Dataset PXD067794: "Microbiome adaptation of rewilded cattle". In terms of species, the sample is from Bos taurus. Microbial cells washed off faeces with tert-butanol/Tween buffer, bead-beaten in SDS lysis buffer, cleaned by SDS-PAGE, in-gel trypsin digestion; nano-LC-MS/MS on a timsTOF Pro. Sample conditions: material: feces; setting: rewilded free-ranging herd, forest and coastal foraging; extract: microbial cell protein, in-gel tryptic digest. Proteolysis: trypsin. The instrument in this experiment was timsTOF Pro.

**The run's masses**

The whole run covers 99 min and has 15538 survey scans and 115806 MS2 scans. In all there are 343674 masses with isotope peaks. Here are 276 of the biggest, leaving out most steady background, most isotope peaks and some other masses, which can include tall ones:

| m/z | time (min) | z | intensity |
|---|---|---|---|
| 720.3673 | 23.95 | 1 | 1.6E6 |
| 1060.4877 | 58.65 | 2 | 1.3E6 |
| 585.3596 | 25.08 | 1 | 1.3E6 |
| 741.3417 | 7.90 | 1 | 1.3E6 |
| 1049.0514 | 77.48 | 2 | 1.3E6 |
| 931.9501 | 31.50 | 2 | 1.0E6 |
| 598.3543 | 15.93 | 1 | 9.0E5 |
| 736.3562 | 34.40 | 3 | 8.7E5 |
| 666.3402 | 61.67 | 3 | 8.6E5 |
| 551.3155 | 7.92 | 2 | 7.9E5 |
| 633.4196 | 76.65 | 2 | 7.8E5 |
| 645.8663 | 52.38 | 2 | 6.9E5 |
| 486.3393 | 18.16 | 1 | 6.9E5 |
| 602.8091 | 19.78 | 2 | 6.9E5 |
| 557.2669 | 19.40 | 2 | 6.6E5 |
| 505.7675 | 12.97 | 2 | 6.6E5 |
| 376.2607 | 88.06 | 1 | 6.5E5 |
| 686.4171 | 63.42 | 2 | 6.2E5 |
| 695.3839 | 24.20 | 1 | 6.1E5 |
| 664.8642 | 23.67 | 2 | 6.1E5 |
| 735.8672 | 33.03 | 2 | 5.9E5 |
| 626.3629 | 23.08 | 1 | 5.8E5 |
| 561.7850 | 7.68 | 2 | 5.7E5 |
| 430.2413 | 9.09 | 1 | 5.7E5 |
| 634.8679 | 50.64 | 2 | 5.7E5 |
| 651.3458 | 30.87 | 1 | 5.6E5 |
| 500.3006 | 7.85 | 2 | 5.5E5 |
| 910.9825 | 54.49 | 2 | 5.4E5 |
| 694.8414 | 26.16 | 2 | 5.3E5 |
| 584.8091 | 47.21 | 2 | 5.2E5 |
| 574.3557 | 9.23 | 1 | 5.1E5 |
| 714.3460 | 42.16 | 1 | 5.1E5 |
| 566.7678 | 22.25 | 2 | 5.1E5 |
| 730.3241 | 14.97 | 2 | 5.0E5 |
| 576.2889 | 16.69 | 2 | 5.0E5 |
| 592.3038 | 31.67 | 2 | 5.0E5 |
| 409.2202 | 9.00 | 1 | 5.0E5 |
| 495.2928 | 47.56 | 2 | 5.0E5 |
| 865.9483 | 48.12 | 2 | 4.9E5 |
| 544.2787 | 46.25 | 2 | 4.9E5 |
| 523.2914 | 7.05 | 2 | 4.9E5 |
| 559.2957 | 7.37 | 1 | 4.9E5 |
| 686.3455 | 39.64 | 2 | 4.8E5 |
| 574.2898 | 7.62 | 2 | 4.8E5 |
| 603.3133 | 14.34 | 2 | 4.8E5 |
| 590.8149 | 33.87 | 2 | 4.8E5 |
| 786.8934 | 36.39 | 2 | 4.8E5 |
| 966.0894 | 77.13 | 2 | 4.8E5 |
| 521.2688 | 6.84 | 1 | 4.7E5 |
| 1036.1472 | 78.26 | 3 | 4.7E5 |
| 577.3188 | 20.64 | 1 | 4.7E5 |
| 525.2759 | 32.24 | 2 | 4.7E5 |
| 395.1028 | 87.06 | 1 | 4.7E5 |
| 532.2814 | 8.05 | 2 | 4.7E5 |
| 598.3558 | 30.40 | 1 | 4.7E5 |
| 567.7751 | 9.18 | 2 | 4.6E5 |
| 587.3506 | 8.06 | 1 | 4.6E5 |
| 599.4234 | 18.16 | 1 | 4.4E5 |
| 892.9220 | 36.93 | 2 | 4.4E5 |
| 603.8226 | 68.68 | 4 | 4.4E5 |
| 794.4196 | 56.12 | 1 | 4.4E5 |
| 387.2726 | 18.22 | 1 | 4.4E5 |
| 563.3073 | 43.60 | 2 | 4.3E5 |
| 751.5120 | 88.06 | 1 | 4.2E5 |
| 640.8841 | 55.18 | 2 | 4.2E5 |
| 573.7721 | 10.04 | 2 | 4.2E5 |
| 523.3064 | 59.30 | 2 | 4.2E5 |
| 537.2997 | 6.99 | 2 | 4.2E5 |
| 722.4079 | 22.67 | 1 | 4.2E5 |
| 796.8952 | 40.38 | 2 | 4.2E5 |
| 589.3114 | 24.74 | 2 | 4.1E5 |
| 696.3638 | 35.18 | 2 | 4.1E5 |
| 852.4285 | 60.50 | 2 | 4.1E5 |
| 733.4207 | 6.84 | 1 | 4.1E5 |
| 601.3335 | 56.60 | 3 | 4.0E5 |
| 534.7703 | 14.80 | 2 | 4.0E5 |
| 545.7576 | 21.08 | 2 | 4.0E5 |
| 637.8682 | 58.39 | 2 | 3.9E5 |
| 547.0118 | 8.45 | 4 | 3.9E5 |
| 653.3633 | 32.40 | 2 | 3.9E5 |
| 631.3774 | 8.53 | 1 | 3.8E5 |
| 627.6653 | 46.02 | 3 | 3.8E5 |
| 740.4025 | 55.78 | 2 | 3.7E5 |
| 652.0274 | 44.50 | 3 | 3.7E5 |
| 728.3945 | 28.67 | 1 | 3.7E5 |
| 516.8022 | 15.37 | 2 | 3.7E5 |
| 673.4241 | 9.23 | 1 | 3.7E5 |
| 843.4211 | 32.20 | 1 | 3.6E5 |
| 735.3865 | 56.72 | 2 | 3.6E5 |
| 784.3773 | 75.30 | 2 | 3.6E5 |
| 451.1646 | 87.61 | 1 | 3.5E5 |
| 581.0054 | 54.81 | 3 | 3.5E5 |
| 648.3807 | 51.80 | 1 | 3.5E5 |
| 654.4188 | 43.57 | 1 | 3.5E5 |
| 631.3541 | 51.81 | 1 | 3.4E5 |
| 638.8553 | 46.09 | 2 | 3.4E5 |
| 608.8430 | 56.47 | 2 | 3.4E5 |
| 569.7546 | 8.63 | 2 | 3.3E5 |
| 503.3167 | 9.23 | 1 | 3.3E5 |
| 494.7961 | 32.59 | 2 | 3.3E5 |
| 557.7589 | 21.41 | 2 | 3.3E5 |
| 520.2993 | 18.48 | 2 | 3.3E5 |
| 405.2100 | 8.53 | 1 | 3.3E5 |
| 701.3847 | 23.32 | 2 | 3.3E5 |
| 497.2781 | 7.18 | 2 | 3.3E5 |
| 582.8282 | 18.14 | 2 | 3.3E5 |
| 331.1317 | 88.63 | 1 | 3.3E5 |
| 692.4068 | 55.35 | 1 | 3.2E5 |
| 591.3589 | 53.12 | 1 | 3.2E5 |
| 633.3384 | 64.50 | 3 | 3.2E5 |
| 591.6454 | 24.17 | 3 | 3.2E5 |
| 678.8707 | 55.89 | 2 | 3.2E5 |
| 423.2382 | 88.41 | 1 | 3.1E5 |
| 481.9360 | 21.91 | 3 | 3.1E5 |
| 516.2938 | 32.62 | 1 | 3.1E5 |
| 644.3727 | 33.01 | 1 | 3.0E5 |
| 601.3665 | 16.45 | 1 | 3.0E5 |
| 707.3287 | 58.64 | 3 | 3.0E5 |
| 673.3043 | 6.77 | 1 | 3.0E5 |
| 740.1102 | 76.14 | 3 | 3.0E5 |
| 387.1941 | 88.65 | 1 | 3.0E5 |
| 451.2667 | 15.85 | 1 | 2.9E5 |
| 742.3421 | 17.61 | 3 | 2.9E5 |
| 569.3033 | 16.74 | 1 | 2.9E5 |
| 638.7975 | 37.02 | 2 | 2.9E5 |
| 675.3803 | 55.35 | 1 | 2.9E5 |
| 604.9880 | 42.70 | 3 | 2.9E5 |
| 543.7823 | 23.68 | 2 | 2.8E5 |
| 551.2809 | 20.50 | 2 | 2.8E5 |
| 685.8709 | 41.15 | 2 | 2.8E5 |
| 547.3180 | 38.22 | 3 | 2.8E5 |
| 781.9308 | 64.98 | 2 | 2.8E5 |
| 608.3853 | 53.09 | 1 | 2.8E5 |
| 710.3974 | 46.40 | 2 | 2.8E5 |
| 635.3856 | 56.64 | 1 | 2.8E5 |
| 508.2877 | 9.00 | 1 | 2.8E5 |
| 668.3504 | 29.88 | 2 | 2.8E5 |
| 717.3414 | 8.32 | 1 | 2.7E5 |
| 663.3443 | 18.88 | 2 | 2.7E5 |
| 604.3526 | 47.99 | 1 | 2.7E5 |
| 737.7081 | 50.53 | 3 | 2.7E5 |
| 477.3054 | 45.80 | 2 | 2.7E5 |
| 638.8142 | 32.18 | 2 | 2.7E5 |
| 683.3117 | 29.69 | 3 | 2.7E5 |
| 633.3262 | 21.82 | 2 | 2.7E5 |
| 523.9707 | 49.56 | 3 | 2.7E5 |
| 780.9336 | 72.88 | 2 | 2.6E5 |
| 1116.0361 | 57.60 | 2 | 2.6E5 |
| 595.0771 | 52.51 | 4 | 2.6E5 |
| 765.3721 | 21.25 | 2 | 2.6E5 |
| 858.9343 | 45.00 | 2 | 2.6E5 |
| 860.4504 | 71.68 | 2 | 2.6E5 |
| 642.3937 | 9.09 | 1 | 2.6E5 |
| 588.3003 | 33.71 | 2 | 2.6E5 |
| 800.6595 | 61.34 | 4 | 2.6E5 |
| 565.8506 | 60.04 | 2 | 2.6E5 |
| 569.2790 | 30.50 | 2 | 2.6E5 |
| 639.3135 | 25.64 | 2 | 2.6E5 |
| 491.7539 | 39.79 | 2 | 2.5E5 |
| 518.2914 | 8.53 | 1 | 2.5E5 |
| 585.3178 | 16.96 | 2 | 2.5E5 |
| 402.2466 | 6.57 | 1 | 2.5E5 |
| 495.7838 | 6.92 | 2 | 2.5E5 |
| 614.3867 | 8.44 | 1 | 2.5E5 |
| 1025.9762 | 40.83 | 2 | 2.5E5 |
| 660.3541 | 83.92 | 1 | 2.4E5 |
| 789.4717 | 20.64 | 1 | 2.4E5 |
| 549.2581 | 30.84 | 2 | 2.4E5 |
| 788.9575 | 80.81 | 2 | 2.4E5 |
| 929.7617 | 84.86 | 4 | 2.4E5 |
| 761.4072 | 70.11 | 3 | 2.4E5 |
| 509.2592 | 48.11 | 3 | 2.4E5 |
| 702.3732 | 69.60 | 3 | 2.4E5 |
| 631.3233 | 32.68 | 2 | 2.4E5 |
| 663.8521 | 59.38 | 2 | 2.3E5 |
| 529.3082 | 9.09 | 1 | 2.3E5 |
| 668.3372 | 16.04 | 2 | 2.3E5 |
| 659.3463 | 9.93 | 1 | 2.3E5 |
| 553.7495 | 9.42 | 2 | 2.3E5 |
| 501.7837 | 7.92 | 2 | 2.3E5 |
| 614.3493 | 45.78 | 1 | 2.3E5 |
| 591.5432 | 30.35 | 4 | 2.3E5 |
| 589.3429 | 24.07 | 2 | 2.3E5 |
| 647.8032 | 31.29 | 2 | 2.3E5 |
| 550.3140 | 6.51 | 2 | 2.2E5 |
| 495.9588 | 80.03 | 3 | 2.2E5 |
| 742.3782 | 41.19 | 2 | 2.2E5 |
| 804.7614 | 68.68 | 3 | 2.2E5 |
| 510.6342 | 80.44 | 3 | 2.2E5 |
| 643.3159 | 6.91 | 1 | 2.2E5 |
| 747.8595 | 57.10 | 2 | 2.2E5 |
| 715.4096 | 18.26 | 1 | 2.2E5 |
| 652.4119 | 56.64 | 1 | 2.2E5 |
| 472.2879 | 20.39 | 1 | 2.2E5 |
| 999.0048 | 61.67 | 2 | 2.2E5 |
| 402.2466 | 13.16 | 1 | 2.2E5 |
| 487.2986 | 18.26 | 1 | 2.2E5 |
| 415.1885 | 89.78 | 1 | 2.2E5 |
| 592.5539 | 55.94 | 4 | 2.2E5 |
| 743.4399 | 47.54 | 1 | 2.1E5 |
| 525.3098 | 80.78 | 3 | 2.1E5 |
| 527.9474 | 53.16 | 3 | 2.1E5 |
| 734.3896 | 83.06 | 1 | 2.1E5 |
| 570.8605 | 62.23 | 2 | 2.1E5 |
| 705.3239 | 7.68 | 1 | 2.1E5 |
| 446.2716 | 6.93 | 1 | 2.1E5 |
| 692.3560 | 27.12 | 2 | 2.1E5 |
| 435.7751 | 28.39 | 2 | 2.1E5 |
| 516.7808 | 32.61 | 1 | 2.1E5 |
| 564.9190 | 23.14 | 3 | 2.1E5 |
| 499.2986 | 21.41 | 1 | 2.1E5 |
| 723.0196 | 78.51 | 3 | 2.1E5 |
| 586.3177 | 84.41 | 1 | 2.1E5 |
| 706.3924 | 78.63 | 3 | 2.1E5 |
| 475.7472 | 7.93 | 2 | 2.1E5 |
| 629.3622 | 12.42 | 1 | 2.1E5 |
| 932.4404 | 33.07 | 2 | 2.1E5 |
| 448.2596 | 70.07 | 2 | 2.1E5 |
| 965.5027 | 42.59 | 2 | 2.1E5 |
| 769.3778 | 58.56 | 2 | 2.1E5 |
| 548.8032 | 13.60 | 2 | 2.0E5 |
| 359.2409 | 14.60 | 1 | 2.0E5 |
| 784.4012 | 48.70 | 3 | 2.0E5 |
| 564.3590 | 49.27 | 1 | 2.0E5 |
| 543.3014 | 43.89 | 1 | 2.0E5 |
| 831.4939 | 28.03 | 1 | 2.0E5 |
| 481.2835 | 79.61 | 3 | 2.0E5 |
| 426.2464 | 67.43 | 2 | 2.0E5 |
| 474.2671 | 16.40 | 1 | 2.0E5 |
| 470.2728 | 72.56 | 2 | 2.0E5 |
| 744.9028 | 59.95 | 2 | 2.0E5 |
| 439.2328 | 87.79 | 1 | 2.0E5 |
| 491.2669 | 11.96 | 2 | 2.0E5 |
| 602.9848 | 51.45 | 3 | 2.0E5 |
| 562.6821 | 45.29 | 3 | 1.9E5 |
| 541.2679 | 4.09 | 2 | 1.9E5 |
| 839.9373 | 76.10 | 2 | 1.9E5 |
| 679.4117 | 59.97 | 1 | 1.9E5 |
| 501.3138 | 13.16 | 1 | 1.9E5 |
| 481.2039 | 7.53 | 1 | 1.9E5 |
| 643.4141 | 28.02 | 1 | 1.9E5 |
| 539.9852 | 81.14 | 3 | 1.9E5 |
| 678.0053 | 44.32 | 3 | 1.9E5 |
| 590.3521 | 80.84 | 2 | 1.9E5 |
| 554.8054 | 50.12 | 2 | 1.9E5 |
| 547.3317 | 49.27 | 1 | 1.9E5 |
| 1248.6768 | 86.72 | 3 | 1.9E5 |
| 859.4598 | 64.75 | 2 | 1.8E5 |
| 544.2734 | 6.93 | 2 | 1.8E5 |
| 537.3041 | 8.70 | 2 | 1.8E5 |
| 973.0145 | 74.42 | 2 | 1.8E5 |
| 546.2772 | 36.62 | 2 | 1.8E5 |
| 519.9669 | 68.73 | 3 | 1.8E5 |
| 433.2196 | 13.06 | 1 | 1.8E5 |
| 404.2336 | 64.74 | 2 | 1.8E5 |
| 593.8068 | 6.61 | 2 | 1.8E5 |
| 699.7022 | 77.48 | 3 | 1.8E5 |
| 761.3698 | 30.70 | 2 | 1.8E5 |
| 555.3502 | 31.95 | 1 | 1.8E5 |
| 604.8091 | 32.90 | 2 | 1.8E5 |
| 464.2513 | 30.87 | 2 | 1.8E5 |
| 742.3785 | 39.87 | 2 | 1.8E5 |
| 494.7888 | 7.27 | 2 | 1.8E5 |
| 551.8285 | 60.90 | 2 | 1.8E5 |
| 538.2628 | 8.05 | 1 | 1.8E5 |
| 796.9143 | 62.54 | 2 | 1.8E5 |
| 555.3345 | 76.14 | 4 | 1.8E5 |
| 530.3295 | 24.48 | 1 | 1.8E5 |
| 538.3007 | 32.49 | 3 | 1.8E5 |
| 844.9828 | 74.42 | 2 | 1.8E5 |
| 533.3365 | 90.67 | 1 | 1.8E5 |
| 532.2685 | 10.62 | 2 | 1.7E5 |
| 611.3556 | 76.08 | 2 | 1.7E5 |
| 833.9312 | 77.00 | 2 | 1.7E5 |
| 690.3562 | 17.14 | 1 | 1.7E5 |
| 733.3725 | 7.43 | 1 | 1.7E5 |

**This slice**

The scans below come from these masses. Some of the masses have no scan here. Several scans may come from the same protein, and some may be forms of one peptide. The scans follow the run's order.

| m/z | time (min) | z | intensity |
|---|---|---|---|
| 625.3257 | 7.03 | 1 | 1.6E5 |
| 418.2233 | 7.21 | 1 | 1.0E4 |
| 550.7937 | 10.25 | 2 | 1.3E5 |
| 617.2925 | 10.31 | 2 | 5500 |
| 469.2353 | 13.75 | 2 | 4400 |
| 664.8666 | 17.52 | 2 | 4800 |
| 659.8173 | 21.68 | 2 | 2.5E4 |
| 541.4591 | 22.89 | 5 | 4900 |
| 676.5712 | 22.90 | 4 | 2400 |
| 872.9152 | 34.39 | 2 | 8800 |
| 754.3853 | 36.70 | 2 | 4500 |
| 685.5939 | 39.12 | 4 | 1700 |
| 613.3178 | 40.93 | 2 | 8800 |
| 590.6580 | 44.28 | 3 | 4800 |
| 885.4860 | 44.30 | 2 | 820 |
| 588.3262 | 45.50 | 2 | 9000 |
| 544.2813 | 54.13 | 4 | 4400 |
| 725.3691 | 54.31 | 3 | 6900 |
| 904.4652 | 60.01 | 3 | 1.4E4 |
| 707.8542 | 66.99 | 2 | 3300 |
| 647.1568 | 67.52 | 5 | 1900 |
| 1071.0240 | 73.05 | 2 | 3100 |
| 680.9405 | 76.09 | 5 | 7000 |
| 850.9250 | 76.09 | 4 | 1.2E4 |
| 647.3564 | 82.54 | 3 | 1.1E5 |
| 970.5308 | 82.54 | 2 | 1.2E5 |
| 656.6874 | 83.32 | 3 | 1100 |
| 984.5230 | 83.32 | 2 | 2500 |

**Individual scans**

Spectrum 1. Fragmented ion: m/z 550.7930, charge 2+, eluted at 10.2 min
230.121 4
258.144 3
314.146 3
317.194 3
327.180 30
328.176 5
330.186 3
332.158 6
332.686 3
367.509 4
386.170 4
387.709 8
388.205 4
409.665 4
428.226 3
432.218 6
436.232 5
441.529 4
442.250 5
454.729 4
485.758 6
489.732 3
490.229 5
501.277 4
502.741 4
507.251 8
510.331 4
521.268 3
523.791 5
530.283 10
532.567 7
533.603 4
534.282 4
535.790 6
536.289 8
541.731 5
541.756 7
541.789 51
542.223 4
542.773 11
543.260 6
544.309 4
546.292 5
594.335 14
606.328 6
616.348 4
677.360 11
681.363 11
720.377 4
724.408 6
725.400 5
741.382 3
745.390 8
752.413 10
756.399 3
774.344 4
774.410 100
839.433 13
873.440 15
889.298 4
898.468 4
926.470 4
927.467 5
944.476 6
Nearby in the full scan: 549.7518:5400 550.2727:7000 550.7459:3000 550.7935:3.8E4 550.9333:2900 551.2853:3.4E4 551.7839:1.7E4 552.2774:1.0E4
Fragment ions: 258.144 internal AVS | 327.180 b3 | 332.158 y3-NH3 | 387.709 y8^2 | 454.729 b10-H2O^2 | 485.758 y10-NH3^2 | 490.229 y5-NH3 | 507.251 y5 | 541.789 p-H2O^2 | 594.335 b6 | 606.328 y6 | 677.360 y7 | 681.363 b7 | 724.408 a8 | 752.413 b8 | 756.399 y8-H2O | 774.410 y8 | 839.433 b9 | 926.470 b10
Top candidate: (ac)-AGRPAVSASSR - 99%

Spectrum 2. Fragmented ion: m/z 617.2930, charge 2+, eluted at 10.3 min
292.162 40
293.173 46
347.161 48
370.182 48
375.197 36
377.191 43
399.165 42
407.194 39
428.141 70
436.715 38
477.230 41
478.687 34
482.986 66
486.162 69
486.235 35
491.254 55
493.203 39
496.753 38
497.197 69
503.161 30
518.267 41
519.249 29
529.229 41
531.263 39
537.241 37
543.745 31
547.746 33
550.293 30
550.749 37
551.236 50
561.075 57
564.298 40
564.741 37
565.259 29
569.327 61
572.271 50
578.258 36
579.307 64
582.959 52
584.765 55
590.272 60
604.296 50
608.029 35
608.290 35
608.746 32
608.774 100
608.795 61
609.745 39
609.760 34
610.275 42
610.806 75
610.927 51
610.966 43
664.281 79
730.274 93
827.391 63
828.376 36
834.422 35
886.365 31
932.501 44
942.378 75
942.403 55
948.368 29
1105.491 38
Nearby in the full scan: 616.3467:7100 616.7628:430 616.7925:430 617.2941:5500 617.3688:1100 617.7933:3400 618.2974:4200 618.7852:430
Fragment ions: 292.162 b2 | 407.194 b3 | 608.290 p-H2O^2 | 608.774 p-NH3^2 | 827.391 y7 | 942.378 b8-H2O | 942.403 y8 | 1105.491 y9
Top candidate: KYDYDSSTVR - 90%

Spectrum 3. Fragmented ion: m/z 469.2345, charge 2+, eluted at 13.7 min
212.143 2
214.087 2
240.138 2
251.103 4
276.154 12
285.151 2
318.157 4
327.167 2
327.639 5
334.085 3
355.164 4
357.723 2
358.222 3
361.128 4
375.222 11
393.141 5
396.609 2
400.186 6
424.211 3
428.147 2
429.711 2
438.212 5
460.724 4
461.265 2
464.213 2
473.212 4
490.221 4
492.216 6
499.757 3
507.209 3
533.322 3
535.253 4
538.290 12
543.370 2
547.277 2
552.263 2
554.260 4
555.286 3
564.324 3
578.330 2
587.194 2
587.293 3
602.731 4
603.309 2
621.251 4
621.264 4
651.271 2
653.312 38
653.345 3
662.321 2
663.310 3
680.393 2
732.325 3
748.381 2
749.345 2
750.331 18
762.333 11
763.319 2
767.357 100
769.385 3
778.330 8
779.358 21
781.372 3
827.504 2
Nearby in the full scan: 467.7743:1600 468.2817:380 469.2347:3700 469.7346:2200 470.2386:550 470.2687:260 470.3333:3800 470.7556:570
Fragment ions: 276.154 y2 | 285.151 b2 | 318.157 y5-H2O^2 | 327.167 y5^2 | 375.222 y3 | 393.141 internal NDY | 400.186 b3 | 460.724 p-NH3^2 | 507.209 internal DYVE | 538.290 y4 | 653.312 y5 | 662.321 b5 | 749.345 y6-H2O | 750.331 y6-NH3 | 767.357 y6
Top candidate: (cam)-INDYVEK - 85%

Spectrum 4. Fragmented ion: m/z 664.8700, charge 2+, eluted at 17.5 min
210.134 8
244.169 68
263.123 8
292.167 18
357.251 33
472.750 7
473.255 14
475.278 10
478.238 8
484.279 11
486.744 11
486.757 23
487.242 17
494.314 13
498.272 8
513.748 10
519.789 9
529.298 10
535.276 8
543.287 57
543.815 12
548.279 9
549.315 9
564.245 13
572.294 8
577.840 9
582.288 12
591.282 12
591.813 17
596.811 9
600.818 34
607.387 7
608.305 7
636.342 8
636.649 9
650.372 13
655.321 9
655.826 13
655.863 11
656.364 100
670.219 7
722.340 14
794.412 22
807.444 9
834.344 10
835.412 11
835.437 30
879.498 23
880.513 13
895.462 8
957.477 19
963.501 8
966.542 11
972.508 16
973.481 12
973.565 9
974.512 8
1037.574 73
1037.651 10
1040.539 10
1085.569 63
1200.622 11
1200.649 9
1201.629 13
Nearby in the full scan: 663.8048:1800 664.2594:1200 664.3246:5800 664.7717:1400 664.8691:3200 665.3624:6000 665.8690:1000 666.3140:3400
Fragment ions: 244.169 y2 | 292.167 b2 | 357.251 y3 | 478.238 b9-NH3^2 | 486.744 b9^2 | 494.314 y4 | 543.287 b10^2 | 591.282 b6-NH3 | 591.813 b11^2 | 600.818 y11^2 | 607.387 y5 | 608.305 b6 | 655.863 p-H2O^2 | 656.364 p-NH3^2 | 722.340 b7 | 835.437 b8 | 879.498 y8 | 966.542 y9 | 972.508 b9 | 1037.574 y10 | 1085.569 b10 | 1200.649 y11
Top candidate: KYASSANLHLPK - 99%

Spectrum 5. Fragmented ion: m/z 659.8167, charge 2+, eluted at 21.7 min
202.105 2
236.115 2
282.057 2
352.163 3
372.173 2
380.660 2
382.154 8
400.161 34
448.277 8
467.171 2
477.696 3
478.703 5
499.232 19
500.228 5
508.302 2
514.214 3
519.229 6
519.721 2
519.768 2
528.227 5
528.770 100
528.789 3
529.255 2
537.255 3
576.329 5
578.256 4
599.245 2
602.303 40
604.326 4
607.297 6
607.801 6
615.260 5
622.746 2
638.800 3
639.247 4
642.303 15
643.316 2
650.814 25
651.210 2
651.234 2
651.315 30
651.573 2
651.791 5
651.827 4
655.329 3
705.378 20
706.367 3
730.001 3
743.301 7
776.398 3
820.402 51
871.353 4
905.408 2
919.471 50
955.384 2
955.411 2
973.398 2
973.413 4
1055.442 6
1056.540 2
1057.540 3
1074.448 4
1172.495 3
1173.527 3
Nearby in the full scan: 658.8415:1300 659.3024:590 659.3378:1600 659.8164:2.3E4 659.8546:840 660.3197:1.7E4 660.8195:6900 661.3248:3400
Fragment ions: 352.163 internal HVD | 382.154 b3-H2O | 400.161 b3 | 448.277 y4 | 477.696 b8-H2O^2 | 499.232 b4 | 519.768 y9-H2O^2 | 528.227 b9-H2O^2 | 528.770 y9^2 | 576.329 y5 | 578.256 b10-NH3^2 | 602.303 y10^2 | 650.814 p-H2O^2 | 651.315 p-H2O^2 M+1 | 705.378 y6 | 743.301 b6 | 820.402 y7 | 871.353 b7 | 919.471 y8 | 955.384 b8-NH3 | 1055.442 b9-H2O | 1056.540 y9 | 1057.540 y9 M+1
Top candidate: DFHVDEQTTVK - 99%

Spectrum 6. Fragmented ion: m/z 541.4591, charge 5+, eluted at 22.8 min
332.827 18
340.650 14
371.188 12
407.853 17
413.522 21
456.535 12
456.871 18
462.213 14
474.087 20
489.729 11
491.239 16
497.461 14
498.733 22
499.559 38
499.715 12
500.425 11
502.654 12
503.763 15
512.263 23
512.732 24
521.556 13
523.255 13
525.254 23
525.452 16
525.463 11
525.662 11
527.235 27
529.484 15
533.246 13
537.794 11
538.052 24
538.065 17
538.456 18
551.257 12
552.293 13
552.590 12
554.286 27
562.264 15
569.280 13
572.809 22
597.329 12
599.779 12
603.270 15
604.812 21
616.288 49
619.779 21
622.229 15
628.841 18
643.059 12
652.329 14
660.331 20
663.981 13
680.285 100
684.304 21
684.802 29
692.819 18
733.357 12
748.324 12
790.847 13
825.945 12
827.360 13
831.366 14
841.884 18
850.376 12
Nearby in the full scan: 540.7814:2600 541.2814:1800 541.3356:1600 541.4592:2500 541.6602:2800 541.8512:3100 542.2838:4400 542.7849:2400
Fragment ions: 340.650 y5^2 | 413.522 b10^3 | 456.535 b11^3 | 456.871 b11^3 M+1 | 503.763 y8^2 | 512.732 b8^2 | 538.052 p-NH3^5 | 554.286 y9^2 | 562.264 b9^2 | 572.809 y10-CH4SO^2 | 604.812 y10^2 | 616.288 y5-CH4SO | 619.779 b10^2 | 660.331 y11-NH3^2 | 680.285 y5 | 684.304 b11^2 | 684.802 b11^2 M+1 | 733.357 y12^2 | 748.324 b12^2
Top candidate: HTTERDFHVDEQTTVKVPM(ox)M(ox)NR - 90%

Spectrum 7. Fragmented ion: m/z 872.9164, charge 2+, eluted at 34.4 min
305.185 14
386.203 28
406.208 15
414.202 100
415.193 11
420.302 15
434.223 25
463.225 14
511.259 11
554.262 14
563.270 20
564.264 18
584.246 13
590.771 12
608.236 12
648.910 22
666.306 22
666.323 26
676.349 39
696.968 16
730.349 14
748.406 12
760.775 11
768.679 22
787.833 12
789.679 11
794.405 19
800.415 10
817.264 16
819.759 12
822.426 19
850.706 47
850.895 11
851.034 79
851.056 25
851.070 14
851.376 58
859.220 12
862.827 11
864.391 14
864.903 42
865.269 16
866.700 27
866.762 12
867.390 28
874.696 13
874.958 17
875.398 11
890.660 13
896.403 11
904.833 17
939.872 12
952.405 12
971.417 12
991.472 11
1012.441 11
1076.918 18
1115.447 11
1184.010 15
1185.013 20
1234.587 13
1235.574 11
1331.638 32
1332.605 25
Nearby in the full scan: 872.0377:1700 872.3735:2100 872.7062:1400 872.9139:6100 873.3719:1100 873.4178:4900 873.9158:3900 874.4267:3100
Fragment ions: 305.185 y3 | 386.203 a4 | 414.202 b4 | 434.223 y4 | 511.259 b5 | 563.270 y5 | 666.323 y12^2 | 676.349 y6 | 730.349 y13^2 | 864.391 p-NH3^2 | 952.405 b9-H2O | 1234.587 y11 | 1331.638 y12
Top candidate: LGDQPDENTVIEEASK - 90%

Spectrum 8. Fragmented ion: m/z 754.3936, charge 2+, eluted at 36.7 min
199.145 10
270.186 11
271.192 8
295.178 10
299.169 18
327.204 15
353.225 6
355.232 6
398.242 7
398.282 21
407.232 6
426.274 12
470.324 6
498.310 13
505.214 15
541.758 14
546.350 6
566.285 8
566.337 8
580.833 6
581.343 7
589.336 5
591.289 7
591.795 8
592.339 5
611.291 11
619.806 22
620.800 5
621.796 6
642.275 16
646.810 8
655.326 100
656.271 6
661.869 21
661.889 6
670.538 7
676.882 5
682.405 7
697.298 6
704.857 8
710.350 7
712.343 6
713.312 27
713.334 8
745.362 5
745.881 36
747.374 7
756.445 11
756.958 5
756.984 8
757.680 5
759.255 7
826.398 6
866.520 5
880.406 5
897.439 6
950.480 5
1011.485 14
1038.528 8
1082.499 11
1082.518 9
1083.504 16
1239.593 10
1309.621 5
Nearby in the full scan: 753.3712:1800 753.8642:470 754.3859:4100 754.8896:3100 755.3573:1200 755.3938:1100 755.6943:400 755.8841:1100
Fragment ions: 199.145 b2 | 270.186 b3 | 299.169 internal NAL | 327.204 b4 | 426.274 b5 | 505.214 y3 | 541.758 y9^2 | 591.289 y10^2 | 591.795 y10^2 M+1 | 611.291 y11-NH3^2 | 619.806 y11^2 | 642.275 y4 | 646.810 y12-NH3^2 | 655.326 y12^2 | 704.857 y13^2 | 713.312 y5 | 745.881 p-NH3^2 | 826.398 y6 | 866.520 b10 | 897.439 y7 | 1011.485 y8 | 1082.518 y9 | 1309.621 y12
Top candidate: VVAGVANALAHWYH - 75%

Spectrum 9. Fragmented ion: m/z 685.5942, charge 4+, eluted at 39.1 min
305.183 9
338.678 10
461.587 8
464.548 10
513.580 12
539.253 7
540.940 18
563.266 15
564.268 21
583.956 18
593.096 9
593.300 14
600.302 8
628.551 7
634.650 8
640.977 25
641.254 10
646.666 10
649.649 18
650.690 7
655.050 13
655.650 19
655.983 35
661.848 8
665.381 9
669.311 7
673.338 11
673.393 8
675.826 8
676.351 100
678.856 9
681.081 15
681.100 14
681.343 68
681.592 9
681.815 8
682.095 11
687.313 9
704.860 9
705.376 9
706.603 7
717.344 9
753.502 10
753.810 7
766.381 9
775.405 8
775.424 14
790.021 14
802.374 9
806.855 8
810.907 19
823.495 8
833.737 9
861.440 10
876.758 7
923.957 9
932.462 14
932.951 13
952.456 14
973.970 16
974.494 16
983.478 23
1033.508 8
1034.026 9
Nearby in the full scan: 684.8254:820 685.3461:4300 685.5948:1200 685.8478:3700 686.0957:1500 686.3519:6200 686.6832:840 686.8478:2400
Compared with scan 7, the neutral mass is about 994.53 Da heavier. The peaks in common include scan 7's y3, y5 and y6.
Fragment ions: 305.183 y3 | 338.678 y6^2 | 540.940 b14^3 | 563.266 y5 | 583.956 b15^3 | 655.650 b17^3 | 655.983 b17^3 M+1 | 676.351 y6 | 681.081 p-H2O^4 | 681.343 p-NH3^4 | 681.592 p-NH3^4 M+1 | 704.860 b12^2 | 775.424 y7 | 810.907 b14^2 | 932.462 b16^2 | 973.970 b17-H2O^2
Top candidate: IIQHLM(ox)DKLGDQPDENTVIEEASK - 90%

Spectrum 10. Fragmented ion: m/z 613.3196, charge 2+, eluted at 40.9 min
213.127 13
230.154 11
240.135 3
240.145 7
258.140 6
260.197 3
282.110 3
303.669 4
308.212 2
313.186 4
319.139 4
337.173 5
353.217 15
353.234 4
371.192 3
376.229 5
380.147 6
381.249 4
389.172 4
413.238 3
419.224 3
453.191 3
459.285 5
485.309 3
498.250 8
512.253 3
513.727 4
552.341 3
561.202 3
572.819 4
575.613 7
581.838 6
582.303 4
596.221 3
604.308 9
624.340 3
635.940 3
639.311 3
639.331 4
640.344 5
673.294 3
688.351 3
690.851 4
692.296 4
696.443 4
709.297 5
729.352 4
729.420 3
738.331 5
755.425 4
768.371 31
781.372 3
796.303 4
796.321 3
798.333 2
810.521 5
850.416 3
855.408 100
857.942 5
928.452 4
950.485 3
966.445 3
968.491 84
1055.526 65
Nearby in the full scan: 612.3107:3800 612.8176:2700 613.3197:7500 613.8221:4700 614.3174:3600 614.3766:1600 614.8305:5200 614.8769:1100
Fragment ions: 230.154 a2 | 240.135 b2-H2O | 258.140 b2 | 260.197 y2 | 353.217 b3-H2O | 380.147 internal TYD | 604.308 p-H2O^2 | 639.331 y5 | 688.351 b6 | 768.371 y6 | 855.408 y7 | 950.485 y8-H2O | 966.445 b8 | 968.491 y8 | 1055.526 y9
Top candidate: (cam)-LSISETYDLK - 80%

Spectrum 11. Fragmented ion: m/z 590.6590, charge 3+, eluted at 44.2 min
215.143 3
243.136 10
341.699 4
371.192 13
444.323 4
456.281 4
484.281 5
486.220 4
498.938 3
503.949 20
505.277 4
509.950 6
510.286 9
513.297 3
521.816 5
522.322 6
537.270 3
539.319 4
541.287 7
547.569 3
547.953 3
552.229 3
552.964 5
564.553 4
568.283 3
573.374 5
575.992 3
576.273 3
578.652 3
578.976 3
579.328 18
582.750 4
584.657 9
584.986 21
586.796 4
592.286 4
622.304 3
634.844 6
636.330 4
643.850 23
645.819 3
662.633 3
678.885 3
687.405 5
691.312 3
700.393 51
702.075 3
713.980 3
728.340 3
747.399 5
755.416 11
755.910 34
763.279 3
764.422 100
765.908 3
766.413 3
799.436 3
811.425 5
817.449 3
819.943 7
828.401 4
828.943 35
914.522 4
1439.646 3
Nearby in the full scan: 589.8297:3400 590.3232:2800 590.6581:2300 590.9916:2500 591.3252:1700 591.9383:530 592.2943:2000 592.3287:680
Fragment ions: 243.136 b2 | 371.192 b3 | 444.323 y4 | 456.281 a4 | 484.281 b4 | 486.220 internal QLED | 509.950 y13^3 | 510.286 y13^3 M+1 | 513.297 y9-NH3^2 | 521.816 y9^2 | 522.322 y9^2 M+1 | 552.964 y14^3 | 579.328 y10^2 | 584.657 p-H2O^3 | 584.986 p-NH3^3 | 634.844 y11-H2O^2 | 643.850 y11^2 | 687.405 y6 | 700.393 y12^2 | 728.340 b6 | 755.416 y13-H2O^2 | 755.910 y13-NH3^2 | 764.422 y13^2 | 819.943 y14-H2O^2 | 828.943 y14^2 | 914.522 y8
Top candidate: LQ(deam)QLEDKLNNELLAK - 99%

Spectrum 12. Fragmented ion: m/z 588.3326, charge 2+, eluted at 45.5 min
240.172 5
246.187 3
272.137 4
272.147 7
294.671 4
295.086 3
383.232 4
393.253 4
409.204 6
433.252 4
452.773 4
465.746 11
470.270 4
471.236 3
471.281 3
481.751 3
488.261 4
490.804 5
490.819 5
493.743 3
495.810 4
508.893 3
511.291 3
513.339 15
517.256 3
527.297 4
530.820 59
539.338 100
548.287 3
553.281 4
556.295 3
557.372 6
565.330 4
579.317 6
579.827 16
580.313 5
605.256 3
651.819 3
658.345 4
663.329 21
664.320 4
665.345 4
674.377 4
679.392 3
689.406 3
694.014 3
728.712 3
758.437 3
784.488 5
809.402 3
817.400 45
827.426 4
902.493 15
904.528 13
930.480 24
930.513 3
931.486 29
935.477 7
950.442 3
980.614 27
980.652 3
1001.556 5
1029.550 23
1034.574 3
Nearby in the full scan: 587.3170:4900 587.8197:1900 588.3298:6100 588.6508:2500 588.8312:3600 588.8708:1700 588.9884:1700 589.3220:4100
Fragment ions: 272.137 b2 | 409.204 b7^2 | 452.773 y8^2 | 465.746 b8^2 | 513.339 y5 | 530.820 y9^2 | 579.827 p-NH3^2 | 663.329 b5 | 817.400 b7 | 902.493 a8 | 904.528 y8 | 930.480 b8 | 1001.556 a9 | 1029.550 b9
Top candidate: DRPFFPGLVK - 99%

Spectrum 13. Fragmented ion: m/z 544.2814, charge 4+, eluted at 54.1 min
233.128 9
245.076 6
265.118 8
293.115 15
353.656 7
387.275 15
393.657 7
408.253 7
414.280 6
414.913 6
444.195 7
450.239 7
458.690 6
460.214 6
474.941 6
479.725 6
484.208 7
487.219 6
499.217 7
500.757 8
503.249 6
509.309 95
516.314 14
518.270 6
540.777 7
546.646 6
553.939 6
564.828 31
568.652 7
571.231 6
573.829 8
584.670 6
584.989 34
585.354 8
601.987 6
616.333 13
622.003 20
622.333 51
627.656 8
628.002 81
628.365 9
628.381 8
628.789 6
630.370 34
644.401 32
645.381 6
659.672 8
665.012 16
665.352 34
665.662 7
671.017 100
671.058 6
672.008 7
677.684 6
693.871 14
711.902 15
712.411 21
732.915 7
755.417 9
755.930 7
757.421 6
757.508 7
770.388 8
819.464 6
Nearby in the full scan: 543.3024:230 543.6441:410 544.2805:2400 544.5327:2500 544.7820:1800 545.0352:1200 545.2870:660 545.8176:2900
Fragment ions: 245.076 internal ED | 265.118 a2 | 293.115 b2 | 387.275 y3 | 474.941 y11^3 | 503.249 internal YLEP | 509.309 y8^2 | 516.314 y4 | 546.646 y13^3 | 564.828 y9-H2O^2 | 573.829 y9^2 | 584.989 y14^3 | 628.002 y15^3 | 630.370 y10^2 | 644.401 y5 | 671.017 y16^3 | 711.902 y11^2 | 755.417 y12^2 | 819.464 y13^2
Top candidate: YEEDKSYLEPYLKEVIR - 99%

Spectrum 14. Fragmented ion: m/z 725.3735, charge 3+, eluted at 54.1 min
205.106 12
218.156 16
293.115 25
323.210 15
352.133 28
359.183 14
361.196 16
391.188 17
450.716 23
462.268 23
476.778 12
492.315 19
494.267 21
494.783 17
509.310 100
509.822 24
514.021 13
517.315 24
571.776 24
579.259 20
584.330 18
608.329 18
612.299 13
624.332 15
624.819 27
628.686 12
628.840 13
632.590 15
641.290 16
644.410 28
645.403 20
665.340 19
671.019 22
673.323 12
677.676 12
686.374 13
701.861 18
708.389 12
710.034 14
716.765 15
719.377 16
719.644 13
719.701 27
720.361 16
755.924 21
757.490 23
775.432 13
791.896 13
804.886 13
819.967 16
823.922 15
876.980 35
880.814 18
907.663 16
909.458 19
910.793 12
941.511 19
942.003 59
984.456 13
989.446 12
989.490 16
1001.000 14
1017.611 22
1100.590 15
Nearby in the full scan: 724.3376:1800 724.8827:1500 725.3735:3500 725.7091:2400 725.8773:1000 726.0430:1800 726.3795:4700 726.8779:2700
The same neutral mass as scan 13, at another charge and at about the same time. Recurring here: that scan's b2, y5, y8^2 and y16^3.
Fragment ions: 293.115 b2 | 509.310 y8^2 | 579.259 b9^2 | 644.410 y5 | 671.019 y16^3 | 719.377 p-H2O^3 | 719.701 p-NH3^3 | 757.490 y6 | 876.980 y14^2 | 941.511 y15^2 | 1017.611 y8
Top candidate: YEEDKSYLEPYLKEVIR - 90%

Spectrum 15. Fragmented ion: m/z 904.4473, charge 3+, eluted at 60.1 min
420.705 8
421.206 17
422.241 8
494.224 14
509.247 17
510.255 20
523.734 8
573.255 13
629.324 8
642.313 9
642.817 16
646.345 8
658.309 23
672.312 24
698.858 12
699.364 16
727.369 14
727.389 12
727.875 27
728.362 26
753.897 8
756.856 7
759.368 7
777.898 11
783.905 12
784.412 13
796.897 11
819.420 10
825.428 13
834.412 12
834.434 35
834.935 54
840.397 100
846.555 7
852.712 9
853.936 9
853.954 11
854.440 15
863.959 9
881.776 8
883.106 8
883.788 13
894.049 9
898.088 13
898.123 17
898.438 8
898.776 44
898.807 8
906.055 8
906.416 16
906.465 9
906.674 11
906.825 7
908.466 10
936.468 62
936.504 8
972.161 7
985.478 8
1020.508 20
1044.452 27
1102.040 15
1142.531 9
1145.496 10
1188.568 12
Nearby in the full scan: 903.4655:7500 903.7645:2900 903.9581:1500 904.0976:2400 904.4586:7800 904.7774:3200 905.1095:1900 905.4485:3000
Fragment ions: no assignments
Top candidate: no reliable match

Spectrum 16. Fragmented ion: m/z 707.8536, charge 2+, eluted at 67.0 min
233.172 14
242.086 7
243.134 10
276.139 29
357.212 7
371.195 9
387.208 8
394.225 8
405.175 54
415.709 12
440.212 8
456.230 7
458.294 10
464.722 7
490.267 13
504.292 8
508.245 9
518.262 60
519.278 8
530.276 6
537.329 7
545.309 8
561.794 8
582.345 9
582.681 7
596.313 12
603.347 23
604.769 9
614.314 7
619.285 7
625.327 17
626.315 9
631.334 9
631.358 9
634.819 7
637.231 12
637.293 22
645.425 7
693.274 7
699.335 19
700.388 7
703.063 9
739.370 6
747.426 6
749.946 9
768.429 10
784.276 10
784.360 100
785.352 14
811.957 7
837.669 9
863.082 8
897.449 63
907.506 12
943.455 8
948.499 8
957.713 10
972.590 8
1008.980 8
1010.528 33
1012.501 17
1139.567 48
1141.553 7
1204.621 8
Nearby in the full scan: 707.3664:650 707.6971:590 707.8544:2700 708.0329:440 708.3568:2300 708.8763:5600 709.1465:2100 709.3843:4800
Fragment ions: 243.134 internal EL | 276.139 b2 | 405.175 b3 | 490.267 a4 | 508.245 y4 | 518.262 b4 | 603.347 a5 | 614.314 b5-NH3 | 619.285 y5-H2O | 631.334 b5 | 637.293 y5 | 699.335 p-NH3^2 | 784.360 y6 | 897.449 y7 | 1010.528 y8 | 1139.567 y9
Top candidate: FQELIFEDFAR - 99%

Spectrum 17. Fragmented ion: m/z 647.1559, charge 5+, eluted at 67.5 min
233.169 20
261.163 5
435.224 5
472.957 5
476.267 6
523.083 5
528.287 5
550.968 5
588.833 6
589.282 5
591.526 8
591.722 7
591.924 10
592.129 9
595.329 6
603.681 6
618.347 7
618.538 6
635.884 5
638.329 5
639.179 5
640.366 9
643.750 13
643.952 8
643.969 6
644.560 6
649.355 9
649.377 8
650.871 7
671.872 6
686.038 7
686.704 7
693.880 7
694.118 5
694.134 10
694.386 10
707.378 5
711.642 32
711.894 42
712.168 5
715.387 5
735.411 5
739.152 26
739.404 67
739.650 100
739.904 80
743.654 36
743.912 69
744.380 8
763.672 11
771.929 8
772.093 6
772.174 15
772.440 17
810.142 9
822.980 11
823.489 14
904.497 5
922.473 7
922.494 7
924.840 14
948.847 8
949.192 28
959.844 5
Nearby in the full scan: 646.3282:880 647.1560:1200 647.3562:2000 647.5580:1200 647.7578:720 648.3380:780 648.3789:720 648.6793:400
Fragment ions: 233.169 a2 | 261.163 b2 | 472.957 y12^3 | 643.750 p-NH3^5 | 643.952 p-NH3^5 M+1 | 772.093 y19^3 | 822.980 y14^2 | 823.489 y14^2 M+1 | 904.497 y15^2 | 924.840 y23^3
Top candidate: FLQASEELLKQHYIDLKDRPFFPGLVK - 60%

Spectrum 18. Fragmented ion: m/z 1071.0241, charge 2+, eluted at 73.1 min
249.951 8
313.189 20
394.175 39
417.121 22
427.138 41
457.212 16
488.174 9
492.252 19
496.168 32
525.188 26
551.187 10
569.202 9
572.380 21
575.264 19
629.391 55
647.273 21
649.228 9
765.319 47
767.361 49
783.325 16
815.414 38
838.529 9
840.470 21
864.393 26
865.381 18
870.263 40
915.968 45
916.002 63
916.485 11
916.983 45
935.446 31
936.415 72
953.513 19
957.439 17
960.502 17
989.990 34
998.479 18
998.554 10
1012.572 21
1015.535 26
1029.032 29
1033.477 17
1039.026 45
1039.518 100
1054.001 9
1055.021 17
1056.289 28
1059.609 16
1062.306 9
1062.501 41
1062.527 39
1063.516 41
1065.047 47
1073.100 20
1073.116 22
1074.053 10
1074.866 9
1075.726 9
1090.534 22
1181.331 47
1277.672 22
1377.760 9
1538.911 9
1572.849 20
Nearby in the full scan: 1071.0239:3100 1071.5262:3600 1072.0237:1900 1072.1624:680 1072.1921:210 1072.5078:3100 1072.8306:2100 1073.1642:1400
Fragment ions: 551.187 b5-H2O | 569.202 b5 | 572.380 y5 | 629.391 y6 | 649.228 b6-NH3 | 765.319 b7 | 864.393 b8 | 915.968 y17^2 | 935.446 b9 | 1039.026 p-CH4SO^2 | 1062.501 p-NH3^2 | 1277.672 y11 | 1572.849 y14
Top candidate: YM(ox)NSGPVVAM(diox)VWEGLNVVK - 30%; YM(ox)NSGPVVAMVW(diox)EGLNVVK - 5%

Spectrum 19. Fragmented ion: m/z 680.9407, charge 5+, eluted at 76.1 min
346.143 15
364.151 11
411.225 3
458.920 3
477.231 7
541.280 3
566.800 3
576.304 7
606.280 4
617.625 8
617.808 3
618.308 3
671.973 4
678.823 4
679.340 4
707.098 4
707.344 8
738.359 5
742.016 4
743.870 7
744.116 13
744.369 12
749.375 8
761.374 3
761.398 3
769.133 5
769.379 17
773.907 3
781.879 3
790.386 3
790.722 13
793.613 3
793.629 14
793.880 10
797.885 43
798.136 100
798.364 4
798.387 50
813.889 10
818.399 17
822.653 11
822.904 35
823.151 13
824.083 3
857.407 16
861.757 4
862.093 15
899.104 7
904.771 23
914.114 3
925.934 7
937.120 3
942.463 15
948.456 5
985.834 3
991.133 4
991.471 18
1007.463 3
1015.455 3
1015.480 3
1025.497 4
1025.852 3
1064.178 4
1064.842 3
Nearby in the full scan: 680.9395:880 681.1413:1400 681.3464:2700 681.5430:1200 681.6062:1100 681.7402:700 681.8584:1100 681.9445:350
Fragment ions: 364.151 internal DTF | 411.225 b4-H2O | 477.231 internal DTFL | 576.304 b5 | 617.625 y16^3 | 671.973 y17^3 | 749.375 y13^2 | 790.386 y20^3 | 813.889 y14^2 | 818.399 y7 | 857.407 y15^2 | 861.757 b22^3 | 904.771 y23^3 | 925.934 y16^2 | 942.463 y24^3 | 948.456 y8-NH3 | 991.471 y25^3 | 1007.463 y17^2
Top candidate: LVDTFLEDVKNLYHSEAFSINFRDAEEAK - 90%

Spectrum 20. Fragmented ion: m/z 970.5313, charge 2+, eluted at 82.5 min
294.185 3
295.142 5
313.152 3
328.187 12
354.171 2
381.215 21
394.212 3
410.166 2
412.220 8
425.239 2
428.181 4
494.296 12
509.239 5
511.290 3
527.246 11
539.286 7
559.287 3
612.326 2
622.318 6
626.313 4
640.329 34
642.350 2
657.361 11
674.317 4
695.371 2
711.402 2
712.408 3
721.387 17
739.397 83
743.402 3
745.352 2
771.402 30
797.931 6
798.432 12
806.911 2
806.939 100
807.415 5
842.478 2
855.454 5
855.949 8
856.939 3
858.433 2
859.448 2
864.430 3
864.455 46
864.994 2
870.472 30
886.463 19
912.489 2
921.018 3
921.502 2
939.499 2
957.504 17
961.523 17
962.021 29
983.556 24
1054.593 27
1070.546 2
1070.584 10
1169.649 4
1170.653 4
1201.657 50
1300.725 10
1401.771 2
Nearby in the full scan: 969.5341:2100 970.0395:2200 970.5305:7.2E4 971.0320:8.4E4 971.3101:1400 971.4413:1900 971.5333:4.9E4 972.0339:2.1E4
Fragment ions: 294.185 y2 | 295.142 internal PNT-H2O | 313.152 internal PNT | 328.187 b3 | 381.215 y3 | 412.220 internal PNTV | 425.239 b4 | 428.181 internal DPNT | 494.296 y4 | 511.290 a5 | 539.286 b5 | 559.287 internal PNTVF | 622.318 b6-H2O | 640.329 b6 | 642.350 y11-NH3^2 | 657.361 y5 | 711.402 a7 | 721.387 b7-H2O | 739.397 b7 | 771.402 y6 | 797.931 y14-H2O^2 | 798.432 y14-NH3^2 | 806.939 y14^2 | 855.454 y15-H2O^2 | 855.949 y15-NH3^2 | 864.455 y15^2 | 870.472 y7 | 886.463 b8 | 912.489 y16-NH3^2 | 939.499 b9-H2O | 957.504 b9 | 961.523 p-H2O^2 | 962.021 p-NH3^2 | 983.556 y8 | 1054.593 y9 | 1070.584 b10 | 1169.649 b11 | 1170.653 b11 M+1 | 1201.657 y10 | 1300.725 y11 | 1401.771 y12
Top candidate: VLDPNTVFALVNYISFK - 99%

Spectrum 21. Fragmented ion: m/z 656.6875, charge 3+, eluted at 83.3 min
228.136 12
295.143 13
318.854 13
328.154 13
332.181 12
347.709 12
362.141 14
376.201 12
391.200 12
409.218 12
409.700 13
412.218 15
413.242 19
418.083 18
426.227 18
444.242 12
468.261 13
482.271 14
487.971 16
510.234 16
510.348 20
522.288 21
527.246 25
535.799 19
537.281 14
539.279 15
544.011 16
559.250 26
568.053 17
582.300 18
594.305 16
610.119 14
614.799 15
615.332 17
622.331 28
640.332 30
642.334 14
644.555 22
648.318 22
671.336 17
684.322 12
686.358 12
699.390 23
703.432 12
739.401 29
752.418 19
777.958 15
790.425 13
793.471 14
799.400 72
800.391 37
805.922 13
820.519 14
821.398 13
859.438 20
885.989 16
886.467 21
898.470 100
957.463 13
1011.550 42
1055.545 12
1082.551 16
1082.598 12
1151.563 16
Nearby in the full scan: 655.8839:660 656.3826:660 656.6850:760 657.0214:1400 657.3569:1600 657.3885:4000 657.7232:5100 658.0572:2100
Compared with scan 20, the neutral mass is about 27.99 Da heavier. The peaks in common include scan 20's b5, b6, b7 and b8. Moved by the same mass: scan 20's y4 to 522.288, y6 to 799.400, y7 to 898.470, y8 to 1011.550, y9 to 1082.598.
Fragment ions: 391.200 y3-H2O | 412.218 internal PNTV | 522.288 y4 | 539.279 b5 | 615.332 y10^2 | 640.332 b6 | 739.401 b7 | 799.400 y6 | 886.467 b8 | 898.470 y7 | 1011.550 y8 | 1082.598 y9
Top candidate: VLDPNTVFALVNYIS(fo)FK - 85%

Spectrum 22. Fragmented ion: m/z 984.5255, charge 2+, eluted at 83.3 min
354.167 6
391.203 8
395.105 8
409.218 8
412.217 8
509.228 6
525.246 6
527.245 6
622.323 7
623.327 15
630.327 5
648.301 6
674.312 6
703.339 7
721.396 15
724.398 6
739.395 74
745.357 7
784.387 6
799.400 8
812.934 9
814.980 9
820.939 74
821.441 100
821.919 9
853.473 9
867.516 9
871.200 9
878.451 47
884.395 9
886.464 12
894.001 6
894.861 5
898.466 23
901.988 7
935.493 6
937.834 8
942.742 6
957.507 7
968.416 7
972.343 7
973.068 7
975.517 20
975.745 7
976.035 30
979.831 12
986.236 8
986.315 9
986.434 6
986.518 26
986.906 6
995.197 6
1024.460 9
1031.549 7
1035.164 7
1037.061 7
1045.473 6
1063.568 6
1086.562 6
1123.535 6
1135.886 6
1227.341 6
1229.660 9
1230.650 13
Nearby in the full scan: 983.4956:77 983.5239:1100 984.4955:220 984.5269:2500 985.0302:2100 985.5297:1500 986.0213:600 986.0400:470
Fragment ions: 391.203 y3-H2O | 412.217 internal PNTV | 622.323 b6-H2O | 630.327 internal PNTVFA | 721.396 b7-H2O | 739.395 b7 | 799.400 y6 | 820.939 y14^2 | 821.441 y14^2 M+1 | 878.451 y15^2 | 886.464 b8 | 898.466 y7 | 957.507 b9 | 975.517 p-H2O^2 | 1229.660 y10
Top candidate: VLDPNTVFALVNYIS(fo)FK - 35%

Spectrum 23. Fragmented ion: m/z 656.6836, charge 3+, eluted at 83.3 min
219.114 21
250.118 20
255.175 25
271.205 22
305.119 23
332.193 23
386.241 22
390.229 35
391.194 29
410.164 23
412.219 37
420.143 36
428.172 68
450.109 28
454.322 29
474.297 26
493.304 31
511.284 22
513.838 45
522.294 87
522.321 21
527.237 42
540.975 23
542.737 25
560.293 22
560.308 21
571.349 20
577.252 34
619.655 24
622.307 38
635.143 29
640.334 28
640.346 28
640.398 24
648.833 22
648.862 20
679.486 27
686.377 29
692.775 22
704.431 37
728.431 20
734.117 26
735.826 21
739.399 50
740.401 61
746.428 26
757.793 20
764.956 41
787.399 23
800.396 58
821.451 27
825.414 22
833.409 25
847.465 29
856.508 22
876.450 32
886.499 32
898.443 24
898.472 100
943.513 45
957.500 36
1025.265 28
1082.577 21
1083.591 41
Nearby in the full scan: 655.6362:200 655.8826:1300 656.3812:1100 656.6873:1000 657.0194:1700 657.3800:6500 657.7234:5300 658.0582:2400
Fragment ions: 391.194 y3-H2O | 522.294 y4 | 640.334 b6 | 739.399 b7 | 898.472 y7 | 957.500 b9 | 1082.577 y9
Top candidate: VLDPNTVFALVNYIS(fo)FK - 30%; VLDPNTVFALVNYISFK(fo) - 5%

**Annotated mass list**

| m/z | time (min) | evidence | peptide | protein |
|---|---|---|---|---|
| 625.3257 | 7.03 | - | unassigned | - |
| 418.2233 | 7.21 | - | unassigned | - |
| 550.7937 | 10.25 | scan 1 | (ac)-AGRPAVSASSR | UQCRB |
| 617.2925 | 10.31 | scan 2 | KYDYDSSTVR | NIBAN2 |
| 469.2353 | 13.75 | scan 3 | (cam)-INDYVEK | SERPINA1 |
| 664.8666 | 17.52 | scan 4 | KYASSANLHLPK | SERPINA1 |
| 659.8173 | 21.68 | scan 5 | DFHVDEQTTVK | SERPINA1 |
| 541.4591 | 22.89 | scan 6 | HTTERDFHVDEQTTVKVPM(ox)M(ox)NR | SERPINA1 |
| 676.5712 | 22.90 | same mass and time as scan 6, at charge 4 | HTTERDFHVDEQTTVKVPM(ox)M(ox)NR | SERPINA1 |
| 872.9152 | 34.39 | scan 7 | LGDQPDENTVIEEASK | GNLY |
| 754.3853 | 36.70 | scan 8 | VVAGVANALAHWYH (uncertain) | - |
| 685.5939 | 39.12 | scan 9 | IIQHLM(ox)DKLGDQPDENTVIEEASK | GNLY |
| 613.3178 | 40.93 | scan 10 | (cam)-LSISETYDLK (uncertain) | SERPINA1, if the peptide is right |
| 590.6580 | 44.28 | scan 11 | LQ(deam)QLEDKLNNELLAK | SERPINA1 |
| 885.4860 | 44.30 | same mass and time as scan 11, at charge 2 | LQ(deam)QLEDKLNNELLAK | SERPINA1 |
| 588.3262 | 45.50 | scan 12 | DRPFFPGLVK | NME2 |
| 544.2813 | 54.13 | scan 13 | YEEDKSYLEPYLKEVIR | UQCRB |
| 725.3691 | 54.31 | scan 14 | YEEDKSYLEPYLKEVIR | UQCRB |
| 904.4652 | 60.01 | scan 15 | unassigned | - |
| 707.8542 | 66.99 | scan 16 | FQELIFEDFAR | NIBAN2 |
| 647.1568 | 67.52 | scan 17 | FLQASEELLKQHYIDLKDRPFFPGLVK (uncertain) | NME2, if the peptide is right |
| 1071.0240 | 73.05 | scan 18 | YM(ox)NSGPVVAM(diox)VWEGLNVVK (only a guess) | NME2, if the peptide is right |
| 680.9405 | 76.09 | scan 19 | LVDTFLEDVKNLYHSEAFSINFRDAEEAK | SERPINA1 |
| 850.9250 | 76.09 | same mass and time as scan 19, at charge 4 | LVDTFLEDVKNLYHSEAFSINFRDAEEAK | SERPINA1 |
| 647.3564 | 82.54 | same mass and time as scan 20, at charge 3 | VLDPNTVFALVNYISFK | SERPINA1 |
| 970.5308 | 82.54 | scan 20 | VLDPNTVFALVNYISFK | SERPINA1 |
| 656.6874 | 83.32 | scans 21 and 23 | VLDPNTVFALVNYIS(fo)FK | SERPINA1 |
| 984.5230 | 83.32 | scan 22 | VLDPNTVFALVNYIS(fo)FK (only a guess) | SERPINA1, if the peptide is right |

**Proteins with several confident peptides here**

- Scans 1, 13 and 14: 2 peptides of Cytochrome b-c1 complex subunit 7 (UQCRB, P00129). These scans cover residues 2-12 and 84-100 of its 111 residues.
- Scans 2 and 16: 2 peptides of Protein Niban 2 (NIBAN2, A0AAA9RW37). These scans cover residues 619-628 and 659-669 of its 885 residues.
- Scans 3, 4, 5, 6, 11, 19, 20 and 21: 7 peptides of Alpha-1-antiproteinase (SERPINA1, P34955). These scans cover residues 148-176, 179-185, 197-213, 224-245, 282-296 and 301-312 of its 416 residues. Scans 10, 22 and 23 may belong here too.
- Scans 7 and 9: 2 peptides of Granulysin (GNLY, Q24JZ1). These scans cover residues 72-95 of its 146 residues.